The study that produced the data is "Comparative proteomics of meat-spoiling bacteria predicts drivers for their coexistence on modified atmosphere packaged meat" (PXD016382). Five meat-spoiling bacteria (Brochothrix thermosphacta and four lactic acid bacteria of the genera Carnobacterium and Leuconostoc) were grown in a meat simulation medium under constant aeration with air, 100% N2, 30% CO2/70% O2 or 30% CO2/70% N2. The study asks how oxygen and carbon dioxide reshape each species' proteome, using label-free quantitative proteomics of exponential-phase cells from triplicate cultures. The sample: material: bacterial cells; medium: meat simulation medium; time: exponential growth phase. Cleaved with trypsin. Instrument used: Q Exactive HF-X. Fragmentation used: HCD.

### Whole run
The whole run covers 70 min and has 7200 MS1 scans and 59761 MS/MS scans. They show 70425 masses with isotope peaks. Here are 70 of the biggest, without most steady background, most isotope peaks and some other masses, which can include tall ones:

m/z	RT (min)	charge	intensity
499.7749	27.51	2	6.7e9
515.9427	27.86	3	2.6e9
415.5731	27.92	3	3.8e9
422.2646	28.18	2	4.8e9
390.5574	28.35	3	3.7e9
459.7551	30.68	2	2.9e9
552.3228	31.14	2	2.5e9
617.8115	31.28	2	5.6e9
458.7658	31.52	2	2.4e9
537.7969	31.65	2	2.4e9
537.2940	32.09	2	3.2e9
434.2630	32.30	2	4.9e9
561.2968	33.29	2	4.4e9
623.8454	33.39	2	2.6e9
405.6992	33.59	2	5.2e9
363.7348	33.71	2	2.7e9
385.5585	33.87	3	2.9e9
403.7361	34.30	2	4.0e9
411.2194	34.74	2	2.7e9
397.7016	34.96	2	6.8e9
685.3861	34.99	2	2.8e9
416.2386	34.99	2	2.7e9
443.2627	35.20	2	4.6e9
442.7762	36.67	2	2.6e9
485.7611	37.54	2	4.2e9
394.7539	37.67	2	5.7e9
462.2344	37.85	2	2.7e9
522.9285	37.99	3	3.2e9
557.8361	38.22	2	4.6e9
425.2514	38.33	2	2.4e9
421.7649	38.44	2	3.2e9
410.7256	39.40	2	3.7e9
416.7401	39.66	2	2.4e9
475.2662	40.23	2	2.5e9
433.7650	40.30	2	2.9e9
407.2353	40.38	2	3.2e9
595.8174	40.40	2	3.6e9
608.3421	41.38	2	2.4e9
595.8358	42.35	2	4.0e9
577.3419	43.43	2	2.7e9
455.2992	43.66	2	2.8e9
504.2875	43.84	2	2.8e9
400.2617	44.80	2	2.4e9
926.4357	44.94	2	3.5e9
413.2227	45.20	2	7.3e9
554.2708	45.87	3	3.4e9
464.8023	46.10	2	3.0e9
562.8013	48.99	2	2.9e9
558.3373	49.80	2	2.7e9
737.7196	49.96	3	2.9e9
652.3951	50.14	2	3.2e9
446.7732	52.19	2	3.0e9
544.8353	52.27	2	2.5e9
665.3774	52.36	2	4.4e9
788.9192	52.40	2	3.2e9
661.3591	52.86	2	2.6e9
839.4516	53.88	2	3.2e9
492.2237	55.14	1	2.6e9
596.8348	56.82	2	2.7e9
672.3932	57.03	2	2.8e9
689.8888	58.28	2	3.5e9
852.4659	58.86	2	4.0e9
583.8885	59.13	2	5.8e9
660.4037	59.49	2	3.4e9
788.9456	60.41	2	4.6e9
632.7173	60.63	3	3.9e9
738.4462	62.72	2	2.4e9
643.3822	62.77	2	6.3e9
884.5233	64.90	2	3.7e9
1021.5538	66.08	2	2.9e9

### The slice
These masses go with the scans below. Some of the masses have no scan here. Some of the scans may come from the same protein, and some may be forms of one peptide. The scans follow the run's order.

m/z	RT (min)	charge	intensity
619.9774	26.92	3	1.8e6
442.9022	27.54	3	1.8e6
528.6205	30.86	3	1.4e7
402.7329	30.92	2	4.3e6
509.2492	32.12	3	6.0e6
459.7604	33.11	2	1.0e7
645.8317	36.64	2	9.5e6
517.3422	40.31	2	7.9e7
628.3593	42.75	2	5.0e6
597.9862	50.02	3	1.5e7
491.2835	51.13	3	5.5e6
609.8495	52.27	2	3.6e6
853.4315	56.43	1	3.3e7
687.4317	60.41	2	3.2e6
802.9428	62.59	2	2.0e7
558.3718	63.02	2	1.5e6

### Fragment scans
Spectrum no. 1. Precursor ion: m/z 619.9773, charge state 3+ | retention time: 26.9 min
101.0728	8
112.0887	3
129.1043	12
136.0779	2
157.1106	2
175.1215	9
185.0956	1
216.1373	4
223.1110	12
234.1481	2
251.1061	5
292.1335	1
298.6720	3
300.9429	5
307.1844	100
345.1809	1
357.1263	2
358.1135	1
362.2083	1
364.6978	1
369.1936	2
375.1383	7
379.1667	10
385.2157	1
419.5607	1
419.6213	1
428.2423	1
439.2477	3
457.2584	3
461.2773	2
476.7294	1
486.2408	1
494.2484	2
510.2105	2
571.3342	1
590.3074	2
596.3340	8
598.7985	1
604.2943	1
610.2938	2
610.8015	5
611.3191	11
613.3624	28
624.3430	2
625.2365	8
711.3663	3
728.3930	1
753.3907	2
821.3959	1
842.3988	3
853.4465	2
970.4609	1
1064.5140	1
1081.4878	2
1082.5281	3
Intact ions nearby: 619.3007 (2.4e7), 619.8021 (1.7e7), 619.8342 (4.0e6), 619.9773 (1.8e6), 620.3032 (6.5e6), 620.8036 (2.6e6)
Proposed sequence: SKPSVTQM[Oxidation]NNEYVQSK with an M+2 precursor (0.85) or something else (0.15)
Peak labels: {"imm(Q)": 101.0728, "y1-H2O": 129.1043, "imm(Y)": 136.0779, "b2": 216.1373, "y2": 234.1481, "y3-NH3": 345.1809, "y3": 362.2083, "y4": 461.2773, "b9-H2O^2": 486.2408, "y5": 624.3430, "y6": 753.3907, "y9-CH4SO": 1064.5140}

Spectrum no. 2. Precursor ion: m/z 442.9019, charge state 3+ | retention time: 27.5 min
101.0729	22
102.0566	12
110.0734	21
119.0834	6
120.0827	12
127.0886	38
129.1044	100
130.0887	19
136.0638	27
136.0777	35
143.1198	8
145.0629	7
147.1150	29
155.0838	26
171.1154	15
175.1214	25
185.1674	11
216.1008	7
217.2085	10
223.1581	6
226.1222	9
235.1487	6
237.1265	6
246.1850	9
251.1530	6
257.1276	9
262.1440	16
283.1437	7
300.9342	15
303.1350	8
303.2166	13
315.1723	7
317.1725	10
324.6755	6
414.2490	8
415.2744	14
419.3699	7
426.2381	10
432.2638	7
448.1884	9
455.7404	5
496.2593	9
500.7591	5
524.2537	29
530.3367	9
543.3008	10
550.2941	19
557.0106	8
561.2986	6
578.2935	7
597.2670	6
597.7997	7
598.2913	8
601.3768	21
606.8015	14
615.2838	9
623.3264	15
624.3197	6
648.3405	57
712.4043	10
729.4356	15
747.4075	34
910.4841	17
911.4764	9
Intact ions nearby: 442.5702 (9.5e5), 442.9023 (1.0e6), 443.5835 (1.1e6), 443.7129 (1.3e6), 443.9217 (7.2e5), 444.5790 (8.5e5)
Proposed sequence: ATMLYQLPFN[Deamidated]K (0.50) or something else (0.50)
Peak labels: {"imm(Q)": 101.0729, "imm(F)": 120.0827, "y1-H2O": 129.1044, "y1-NH3": 130.0887, "imm(Y)": 136.0777, "y1": 147.1150, "b2-H2O": 155.0838, "y2": 262.1440, "y7^2": 455.7404, "y6": 747.4075, "y7": 910.4841}

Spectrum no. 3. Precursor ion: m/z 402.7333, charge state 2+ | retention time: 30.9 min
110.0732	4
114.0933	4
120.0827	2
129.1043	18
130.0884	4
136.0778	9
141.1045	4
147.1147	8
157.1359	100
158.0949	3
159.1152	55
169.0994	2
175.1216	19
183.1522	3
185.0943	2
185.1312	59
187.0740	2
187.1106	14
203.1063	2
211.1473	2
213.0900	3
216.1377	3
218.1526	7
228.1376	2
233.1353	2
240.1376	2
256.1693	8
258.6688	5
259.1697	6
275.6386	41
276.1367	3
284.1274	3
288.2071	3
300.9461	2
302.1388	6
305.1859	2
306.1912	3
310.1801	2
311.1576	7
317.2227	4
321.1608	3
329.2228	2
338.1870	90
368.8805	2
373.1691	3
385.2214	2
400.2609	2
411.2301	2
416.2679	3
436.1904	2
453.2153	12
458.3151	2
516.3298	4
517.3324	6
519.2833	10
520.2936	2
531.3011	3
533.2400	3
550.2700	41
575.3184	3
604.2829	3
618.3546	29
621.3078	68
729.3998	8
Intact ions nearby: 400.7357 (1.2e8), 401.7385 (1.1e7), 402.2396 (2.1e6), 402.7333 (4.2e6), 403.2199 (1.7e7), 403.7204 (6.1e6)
Proposed sequence: SVVSDVAK (0.98)
Peak labels: {"y1-H2O": 129.1043, "y1-NH3": 130.0884, "y1": 147.1147, "a2": 159.1152, "b2-H2O": 169.0994, "b2": 187.1106, "y2": 218.1526, "y3": 317.2227, "y5": 519.2833, "y6": 618.3546}

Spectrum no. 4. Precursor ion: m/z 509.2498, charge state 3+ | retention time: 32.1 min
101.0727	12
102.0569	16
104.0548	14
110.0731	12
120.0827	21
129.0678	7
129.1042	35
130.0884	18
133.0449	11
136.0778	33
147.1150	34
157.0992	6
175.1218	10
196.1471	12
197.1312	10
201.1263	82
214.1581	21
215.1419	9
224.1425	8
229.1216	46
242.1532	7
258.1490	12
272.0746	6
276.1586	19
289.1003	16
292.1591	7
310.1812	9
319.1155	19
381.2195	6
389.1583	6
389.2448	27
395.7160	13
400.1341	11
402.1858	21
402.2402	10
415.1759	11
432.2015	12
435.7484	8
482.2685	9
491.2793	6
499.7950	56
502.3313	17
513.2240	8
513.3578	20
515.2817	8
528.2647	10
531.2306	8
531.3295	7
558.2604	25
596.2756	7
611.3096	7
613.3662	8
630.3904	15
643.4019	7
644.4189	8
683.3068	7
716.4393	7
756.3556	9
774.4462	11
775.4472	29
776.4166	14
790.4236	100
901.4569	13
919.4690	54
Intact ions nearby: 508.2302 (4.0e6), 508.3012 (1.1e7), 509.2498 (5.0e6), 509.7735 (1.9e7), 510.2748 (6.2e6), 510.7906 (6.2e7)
Proposed sequence: YNHLMQQETAYK (0.90)
Peak labels: {"imm(Q)": 101.0727, "imm(E)": 102.0569, "imm(M)": 104.0548, "imm(H)": 110.0731, "y1-H2O": 129.1042, "y1-NH3": 130.0884, "imm(Y)": 136.0778, "y1": 147.1150, "y2": 310.1812, "y3": 381.2195, "b3": 415.1759, "y4": 482.2685, "b4": 528.2647, "y5": 611.3096}

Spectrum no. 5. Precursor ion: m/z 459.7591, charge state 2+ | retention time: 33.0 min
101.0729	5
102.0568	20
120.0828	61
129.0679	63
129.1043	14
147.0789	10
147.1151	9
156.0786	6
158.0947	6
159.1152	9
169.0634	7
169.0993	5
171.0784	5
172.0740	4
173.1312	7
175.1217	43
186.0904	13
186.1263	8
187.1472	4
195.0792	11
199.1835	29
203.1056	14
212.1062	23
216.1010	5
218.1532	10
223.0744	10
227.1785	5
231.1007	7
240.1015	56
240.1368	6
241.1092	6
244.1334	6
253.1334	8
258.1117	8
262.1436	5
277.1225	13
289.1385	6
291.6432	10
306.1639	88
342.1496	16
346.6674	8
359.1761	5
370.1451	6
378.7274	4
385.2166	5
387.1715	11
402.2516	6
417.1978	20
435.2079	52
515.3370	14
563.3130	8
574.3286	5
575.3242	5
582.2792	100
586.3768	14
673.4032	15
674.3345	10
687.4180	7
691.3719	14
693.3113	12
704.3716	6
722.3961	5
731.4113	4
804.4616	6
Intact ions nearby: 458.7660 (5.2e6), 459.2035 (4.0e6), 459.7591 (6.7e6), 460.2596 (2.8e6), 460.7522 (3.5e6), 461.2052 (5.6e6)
Proposed sequence: GSTSAINIR (0.90)
Peak labels: {"y1-NH3": 158.0947, "y1": 175.1217, "y7-H2O^2": 378.7274, "y3": 402.2516, "y4": 515.3370, "y5": 586.3768, "y6": 673.4032}

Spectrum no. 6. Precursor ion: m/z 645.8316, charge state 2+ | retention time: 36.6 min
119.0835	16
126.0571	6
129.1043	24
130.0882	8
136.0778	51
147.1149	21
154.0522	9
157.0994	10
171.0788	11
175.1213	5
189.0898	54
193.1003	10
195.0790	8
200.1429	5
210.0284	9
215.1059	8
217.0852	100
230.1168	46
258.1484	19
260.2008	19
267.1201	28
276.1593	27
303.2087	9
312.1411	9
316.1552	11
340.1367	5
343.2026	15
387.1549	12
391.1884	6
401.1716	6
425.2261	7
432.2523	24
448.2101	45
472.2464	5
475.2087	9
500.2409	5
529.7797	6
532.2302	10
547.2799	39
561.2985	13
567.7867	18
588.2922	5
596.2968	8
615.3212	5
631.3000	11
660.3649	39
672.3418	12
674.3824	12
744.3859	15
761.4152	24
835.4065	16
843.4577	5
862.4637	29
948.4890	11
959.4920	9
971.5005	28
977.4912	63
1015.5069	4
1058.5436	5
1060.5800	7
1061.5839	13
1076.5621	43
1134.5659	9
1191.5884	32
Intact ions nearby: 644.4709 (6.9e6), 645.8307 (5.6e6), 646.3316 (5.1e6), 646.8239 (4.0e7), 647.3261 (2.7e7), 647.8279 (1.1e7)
Proposed sequence: TETLADLDADVK (0.65) or TDVRDAEQVEK with an M+1 precursor (0.10) or something else (0.25)
Different peptides fit this precursor.
Peak labels for the first candidate: {"y1-H2O": 129.1043, "y1-NH3": 130.0882, "y1": 147.1149, "y3-H2O": 343.2026, "y4": 432.2523, "y5": 547.2799, "b6": 631.3000, "y6": 660.3649, "b7": 744.3859}

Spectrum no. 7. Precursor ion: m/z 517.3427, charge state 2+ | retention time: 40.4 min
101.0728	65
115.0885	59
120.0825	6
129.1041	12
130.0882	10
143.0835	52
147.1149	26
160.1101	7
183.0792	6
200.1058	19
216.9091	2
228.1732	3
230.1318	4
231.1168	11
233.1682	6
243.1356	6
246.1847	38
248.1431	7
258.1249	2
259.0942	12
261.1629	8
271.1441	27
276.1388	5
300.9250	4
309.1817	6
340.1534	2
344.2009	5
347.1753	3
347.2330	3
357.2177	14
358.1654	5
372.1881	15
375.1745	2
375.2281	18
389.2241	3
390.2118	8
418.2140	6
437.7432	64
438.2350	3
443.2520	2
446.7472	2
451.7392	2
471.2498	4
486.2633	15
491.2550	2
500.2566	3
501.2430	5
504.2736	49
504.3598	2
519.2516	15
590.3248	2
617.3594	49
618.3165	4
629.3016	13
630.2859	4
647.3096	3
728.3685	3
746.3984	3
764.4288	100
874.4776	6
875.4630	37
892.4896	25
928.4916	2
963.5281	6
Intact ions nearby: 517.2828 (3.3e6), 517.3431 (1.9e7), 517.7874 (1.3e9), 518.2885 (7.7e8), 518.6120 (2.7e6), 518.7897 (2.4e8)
Proposed sequence: unassigned

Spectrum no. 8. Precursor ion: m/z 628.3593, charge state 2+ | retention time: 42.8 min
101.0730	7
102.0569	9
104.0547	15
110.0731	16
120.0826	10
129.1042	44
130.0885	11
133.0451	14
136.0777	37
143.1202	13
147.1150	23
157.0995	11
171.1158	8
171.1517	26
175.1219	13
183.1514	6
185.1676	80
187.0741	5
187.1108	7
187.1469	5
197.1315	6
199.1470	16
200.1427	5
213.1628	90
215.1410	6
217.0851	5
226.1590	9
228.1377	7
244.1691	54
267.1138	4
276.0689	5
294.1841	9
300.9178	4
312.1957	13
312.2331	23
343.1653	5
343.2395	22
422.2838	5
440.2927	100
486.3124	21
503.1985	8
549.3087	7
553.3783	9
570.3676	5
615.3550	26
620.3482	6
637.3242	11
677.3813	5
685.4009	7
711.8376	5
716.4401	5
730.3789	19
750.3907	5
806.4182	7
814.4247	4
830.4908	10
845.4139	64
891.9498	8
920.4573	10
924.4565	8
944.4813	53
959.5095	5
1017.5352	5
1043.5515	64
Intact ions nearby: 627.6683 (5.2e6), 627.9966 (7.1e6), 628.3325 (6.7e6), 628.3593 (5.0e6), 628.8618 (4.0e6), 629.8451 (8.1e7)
Proposed sequence: IVVVDDEPITR (0.99)
Peak labels: {"imm(E)": 102.0569, "internal VV-CO": 171.1517, "y1": 175.1219, "a2": 185.1676, "internal IT-CO": 187.1469, "internal IT-H2O": 197.1315, "internal VV": 199.1470, "b2": 213.1628, "internal IT": 215.1410, "internal PIT-H2O": 294.1841, "internal PIT": 312.1957, "b3": 312.2331, "y4": 486.3124, "y5": 615.3550, "y6": 730.3789, "y7": 845.4139, "y8": 944.4813, "y9": 1043.5515}
Probably mixed in: VGLEEHTTGIC[Carbamidomethyl]DVQVPK (3+), giving y1 147.1150, b2 157.0995, y2 244.1691, y3 343.2395, y5 570.3676, y6 685.4009, b9 924.4565

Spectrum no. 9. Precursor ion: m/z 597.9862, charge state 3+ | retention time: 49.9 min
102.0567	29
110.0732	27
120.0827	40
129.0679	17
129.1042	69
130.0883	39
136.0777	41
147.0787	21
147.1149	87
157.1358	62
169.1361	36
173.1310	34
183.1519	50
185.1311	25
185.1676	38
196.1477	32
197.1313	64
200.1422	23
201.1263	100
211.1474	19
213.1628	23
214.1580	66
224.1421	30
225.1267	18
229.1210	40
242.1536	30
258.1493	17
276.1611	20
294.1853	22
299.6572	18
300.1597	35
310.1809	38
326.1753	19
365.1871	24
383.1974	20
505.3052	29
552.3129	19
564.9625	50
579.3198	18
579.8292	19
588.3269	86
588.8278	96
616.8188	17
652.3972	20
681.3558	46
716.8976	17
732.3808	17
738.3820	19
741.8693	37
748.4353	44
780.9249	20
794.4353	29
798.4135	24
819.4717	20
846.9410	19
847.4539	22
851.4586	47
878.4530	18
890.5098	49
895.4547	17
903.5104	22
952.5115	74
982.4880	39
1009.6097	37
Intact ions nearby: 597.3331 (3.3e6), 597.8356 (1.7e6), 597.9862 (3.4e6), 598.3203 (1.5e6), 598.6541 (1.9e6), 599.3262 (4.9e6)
Proposed sequence: VPIYSHLSYDVLEEK (0.99)
Peak labels: {"imm(E)": 102.0567, "imm(H)": 110.0732, "y1-H2O": 129.1042, "y1-NH3": 130.0883, "imm(Y)": 136.0777, "y1": 147.1149, "a2": 169.1361, "b2": 197.1313, "y2-H2O": 258.1493, "y2": 276.1611, "y14^3": 564.9625, "y10^2": 616.8188, "y6": 732.3808, "y12^2": 741.8693, "y13^2": 798.4135, "y14^2": 846.9410, "y7": 895.4547, "y8": 982.4880}
Probably mixed in: QLTGLEELYK (2+), giving b2 242.1536, y2 310.1809, y4 552.3129, y5 681.3558, y6 794.4353, y7 851.4586, y8 952.5115

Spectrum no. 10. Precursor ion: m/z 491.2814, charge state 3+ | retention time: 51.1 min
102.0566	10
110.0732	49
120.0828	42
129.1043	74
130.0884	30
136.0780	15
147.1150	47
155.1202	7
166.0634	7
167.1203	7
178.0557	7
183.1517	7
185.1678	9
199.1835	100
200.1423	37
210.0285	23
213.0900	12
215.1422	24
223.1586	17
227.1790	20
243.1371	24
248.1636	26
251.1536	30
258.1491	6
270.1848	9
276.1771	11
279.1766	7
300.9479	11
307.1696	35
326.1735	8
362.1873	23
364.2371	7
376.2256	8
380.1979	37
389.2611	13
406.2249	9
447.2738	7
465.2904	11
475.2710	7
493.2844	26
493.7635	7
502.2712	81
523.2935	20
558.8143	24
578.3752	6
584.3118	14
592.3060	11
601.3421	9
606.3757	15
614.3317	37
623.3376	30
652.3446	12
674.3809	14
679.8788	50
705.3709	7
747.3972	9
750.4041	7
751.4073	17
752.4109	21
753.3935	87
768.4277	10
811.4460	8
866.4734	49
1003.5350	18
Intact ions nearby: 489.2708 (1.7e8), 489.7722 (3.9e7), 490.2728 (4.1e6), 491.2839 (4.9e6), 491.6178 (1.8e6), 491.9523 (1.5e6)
Proposed sequence: LLEIHITEFQTK (0.90)
Peak labels: {"imm(E)": 102.0566, "imm(H)": 110.0732, "imm(F)": 120.0828, "y1-H2O": 129.1043, "y1-NH3": 130.0884, "y1": 147.1150, "a2": 199.1835, "internal IT": 215.1422, "internal IH-CO": 223.1586, "b2": 227.1790, "internal LE": 243.1371, "y2": 248.1636, "internal IH": 251.1536, "internal EIH-H2O": 362.1873, "internal IHI": 364.2371, "y3": 376.2256, "internal EIH": 380.1979, "internal IHIT": 465.2904, "internal LEIH": 493.2844, "y8^2": 502.2712, "y4": 523.2935, "y9^2": 558.8143, "a5": 578.3752, "b5": 606.3757, "y10-H2O^2": 614.3317, "y10^2": 623.3376, "y5": 652.3446, "y11^2": 679.8788, "y6": 753.3935, "y7": 866.4734, "y8": 1003.5350}

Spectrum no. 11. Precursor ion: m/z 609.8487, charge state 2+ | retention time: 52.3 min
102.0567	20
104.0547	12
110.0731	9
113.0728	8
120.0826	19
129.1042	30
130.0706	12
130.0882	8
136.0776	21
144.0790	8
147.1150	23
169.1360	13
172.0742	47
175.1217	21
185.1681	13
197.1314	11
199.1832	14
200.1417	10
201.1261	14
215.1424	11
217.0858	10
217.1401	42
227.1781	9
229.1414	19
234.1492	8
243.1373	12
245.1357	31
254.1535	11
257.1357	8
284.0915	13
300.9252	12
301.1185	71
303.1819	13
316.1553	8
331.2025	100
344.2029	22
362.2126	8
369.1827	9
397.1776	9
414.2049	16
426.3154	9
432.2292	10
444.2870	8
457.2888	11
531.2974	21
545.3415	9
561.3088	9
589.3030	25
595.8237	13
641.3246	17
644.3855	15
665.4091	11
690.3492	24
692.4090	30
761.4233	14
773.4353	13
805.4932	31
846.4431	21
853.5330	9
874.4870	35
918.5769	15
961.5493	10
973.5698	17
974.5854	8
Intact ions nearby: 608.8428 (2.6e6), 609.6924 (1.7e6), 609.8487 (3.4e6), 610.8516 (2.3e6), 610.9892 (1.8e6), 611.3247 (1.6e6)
Proposed sequence: NGEIIFTIPSK (0.99)
Peak labels: {"imm(E)": 102.0567, "imm(F)": 120.0826, "y1-H2O": 129.1042, "y1-NH3": 130.0882, "a2": 144.0790, "y1": 147.1150, "b2": 172.0742, "y2": 234.1492, "b3-NH3": 284.0915, "b3": 301.1185, "y3": 331.2025, "internal IFT-H2O": 344.2029, "internal IFT": 362.2126, "b4-NH3": 397.1776, "b4": 414.2049, "y4": 444.2870, "y5": 545.3415, "y6": 692.4090, "y7": 805.4932, "y8": 918.5769}

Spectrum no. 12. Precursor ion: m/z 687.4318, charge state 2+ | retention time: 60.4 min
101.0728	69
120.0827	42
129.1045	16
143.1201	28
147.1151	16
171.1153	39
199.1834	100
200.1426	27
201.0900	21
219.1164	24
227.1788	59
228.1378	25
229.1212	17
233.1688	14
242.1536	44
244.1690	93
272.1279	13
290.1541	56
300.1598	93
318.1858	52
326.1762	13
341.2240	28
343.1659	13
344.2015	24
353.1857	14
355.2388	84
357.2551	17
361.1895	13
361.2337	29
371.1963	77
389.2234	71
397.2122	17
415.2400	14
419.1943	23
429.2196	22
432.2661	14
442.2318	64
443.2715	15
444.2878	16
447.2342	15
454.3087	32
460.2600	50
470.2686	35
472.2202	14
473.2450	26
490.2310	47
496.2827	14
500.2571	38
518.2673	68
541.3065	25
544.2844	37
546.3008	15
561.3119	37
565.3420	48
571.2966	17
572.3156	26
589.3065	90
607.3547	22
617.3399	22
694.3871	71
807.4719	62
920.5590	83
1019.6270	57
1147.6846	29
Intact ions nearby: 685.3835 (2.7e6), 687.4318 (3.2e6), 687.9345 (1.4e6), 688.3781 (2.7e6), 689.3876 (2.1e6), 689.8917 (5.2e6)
Proposed sequence: LLQVLLSYSLPK (0.99)
Peak labels: {"imm(Q)": 101.0728, "y1-H2O": 129.1045, "y1": 147.1151, "a2": 199.1834, "b2": 227.1788, "y2": 244.1690, "internal LQV": 341.2240, "b3": 355.2388, "y3": 357.2551, "y4": 444.2878, "b4": 454.3087, "y10-H2O^2": 565.3420, "y5": 607.3547, "y6": 694.3871, "y7": 807.4719, "y8": 920.5590, "y9": 1019.6270, "y10": 1147.6846}

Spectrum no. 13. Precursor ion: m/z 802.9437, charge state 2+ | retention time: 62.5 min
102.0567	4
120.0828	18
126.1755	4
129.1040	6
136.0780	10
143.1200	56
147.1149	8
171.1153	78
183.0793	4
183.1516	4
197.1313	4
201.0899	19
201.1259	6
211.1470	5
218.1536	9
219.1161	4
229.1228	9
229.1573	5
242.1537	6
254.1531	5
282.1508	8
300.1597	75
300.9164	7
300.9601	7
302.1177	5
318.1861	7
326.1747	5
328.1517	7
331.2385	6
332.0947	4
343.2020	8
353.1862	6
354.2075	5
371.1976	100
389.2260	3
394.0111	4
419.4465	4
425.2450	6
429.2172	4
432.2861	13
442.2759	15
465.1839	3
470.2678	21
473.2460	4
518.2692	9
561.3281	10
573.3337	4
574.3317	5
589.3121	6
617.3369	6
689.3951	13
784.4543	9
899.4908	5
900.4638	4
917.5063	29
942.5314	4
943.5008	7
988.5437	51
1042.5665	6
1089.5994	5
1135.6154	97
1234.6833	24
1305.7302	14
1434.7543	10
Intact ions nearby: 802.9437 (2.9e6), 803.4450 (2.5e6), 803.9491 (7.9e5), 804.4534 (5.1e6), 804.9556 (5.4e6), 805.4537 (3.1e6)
Proposed sequence: no peptide assigned

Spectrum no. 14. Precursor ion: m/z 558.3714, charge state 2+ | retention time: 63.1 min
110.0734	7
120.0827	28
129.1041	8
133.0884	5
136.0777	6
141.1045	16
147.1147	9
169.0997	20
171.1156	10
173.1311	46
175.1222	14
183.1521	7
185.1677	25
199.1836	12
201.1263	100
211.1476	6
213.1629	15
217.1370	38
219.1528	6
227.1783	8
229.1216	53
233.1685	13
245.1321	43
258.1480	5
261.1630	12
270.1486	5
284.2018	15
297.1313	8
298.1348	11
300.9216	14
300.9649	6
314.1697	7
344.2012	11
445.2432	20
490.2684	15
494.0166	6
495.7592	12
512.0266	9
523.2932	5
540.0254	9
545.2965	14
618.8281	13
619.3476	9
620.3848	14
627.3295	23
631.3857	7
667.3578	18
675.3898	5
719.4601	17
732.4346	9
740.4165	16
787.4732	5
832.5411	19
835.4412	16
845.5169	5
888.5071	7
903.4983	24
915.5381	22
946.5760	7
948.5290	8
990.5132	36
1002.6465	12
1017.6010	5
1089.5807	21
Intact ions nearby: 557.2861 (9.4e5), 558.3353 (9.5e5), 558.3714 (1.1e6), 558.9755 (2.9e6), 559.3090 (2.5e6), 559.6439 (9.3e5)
Proposed sequence: IGILVFNLVK (0.70) or something else (0.30)
Peak labels: {"imm(F)": 120.0827, "y1-H2O": 129.1041, "y1": 147.1147, "b2": 171.1156, "b3": 284.2018, "y5": 620.3848, "y6": 719.4601, "y7": 832.5411, "y9": 1002.6465}

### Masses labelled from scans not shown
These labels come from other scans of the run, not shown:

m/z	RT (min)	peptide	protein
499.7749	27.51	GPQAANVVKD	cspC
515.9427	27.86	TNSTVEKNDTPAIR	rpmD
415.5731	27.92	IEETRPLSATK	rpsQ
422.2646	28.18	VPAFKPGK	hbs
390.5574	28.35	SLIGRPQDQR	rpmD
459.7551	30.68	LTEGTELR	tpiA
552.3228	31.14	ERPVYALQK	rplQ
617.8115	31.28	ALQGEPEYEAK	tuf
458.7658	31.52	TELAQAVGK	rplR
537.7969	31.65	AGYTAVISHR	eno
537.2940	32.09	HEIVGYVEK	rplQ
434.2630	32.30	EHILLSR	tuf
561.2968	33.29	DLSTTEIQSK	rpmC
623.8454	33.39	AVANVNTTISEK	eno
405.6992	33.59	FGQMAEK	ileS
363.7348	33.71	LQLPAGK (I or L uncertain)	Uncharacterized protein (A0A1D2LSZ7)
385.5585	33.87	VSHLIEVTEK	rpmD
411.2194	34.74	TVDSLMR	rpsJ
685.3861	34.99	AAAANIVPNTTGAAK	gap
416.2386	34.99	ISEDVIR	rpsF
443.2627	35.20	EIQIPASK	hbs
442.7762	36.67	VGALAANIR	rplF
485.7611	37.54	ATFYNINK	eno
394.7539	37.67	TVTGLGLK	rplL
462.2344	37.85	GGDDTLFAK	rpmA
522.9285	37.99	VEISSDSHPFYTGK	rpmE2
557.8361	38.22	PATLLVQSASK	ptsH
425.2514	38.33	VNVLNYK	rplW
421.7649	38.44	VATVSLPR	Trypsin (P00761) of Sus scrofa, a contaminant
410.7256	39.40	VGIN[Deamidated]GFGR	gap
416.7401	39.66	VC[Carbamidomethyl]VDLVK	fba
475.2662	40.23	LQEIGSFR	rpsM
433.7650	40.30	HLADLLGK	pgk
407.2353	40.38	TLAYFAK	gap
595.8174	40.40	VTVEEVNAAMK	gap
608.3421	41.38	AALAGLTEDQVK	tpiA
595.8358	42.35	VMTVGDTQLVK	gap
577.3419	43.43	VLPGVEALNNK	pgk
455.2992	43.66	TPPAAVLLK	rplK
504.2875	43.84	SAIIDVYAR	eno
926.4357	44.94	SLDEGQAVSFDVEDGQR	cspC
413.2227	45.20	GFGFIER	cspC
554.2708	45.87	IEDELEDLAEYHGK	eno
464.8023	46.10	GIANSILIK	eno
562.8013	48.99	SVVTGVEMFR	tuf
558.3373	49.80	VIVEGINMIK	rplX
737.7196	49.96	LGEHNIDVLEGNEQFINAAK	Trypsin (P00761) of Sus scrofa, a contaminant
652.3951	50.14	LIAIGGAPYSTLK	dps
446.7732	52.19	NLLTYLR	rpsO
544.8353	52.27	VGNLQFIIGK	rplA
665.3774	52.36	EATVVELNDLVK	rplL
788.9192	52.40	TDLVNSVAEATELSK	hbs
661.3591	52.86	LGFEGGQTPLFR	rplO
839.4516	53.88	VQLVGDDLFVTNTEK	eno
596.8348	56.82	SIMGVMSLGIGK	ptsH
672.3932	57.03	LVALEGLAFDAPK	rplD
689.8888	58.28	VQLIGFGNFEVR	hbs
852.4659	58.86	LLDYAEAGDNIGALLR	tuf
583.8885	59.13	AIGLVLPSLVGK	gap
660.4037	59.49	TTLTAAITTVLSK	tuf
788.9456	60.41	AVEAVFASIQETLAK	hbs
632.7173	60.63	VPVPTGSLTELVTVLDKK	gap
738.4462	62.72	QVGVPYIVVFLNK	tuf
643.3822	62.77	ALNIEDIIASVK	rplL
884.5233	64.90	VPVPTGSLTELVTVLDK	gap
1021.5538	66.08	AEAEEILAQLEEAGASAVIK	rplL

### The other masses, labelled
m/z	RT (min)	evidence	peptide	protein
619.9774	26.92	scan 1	SKPSVTQM[Oxidation]NNEYVQSK with an M+2 precursor	Putative septum formation initiator DivIC (A0A1D2M0B4)
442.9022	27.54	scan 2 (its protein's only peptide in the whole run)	ATMLYQLPFN[Deamidated]K (only a guess)	tmcAL, if the peptide is right (rests on one peptide)
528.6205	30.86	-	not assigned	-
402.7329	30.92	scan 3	SVVSDVAK	pupG
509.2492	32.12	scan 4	YNHLMQQETAYK	Putative septum formation initiator DivIC (A0A1D2M0B4)
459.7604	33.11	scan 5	GSTSAINIR	-
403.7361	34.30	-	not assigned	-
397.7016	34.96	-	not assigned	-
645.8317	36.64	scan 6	TETLADLDADVK (uncertain)	Threonylcarbamoyl-AMP synthase (A0A1D2LBU3), if the peptide is right
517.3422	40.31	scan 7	not assigned	-
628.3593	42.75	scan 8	IVVVDDEPITR	eutV
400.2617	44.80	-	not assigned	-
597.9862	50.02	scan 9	VPIYSHLSYDVLEEK	coaA
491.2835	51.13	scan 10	LLEIHITEFQTK	coaA
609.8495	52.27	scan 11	NGEIIFTIPSK	Putative septum formation initiator DivIC (A0A1D2M0B4)
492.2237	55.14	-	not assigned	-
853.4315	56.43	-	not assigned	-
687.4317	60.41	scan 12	LLQVLLSYSLPK	coaA
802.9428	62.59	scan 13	not assigned	-
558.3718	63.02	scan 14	IGILVFNLVK (uncertain)	Putative septum formation initiator DivIC (A0A1D2M0B4), if the peptide is right

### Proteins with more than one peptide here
- Scans 1, 4 and 11: 3 peptides of Putative septum formation initiator DivIC (BTBSAS_60011, A0A1D2M0B4). These scans cover residues 4-19, 76-87 and 112-122 of its 124 residues. Scan 14 may belong here too.
- Scans 9, 10 and 12: 3 peptides of Pantothenate kinase (coaA, A0A1D2KVT5). These scans cover residues 55-66, 101-112 and 166-180 of its 305 residues.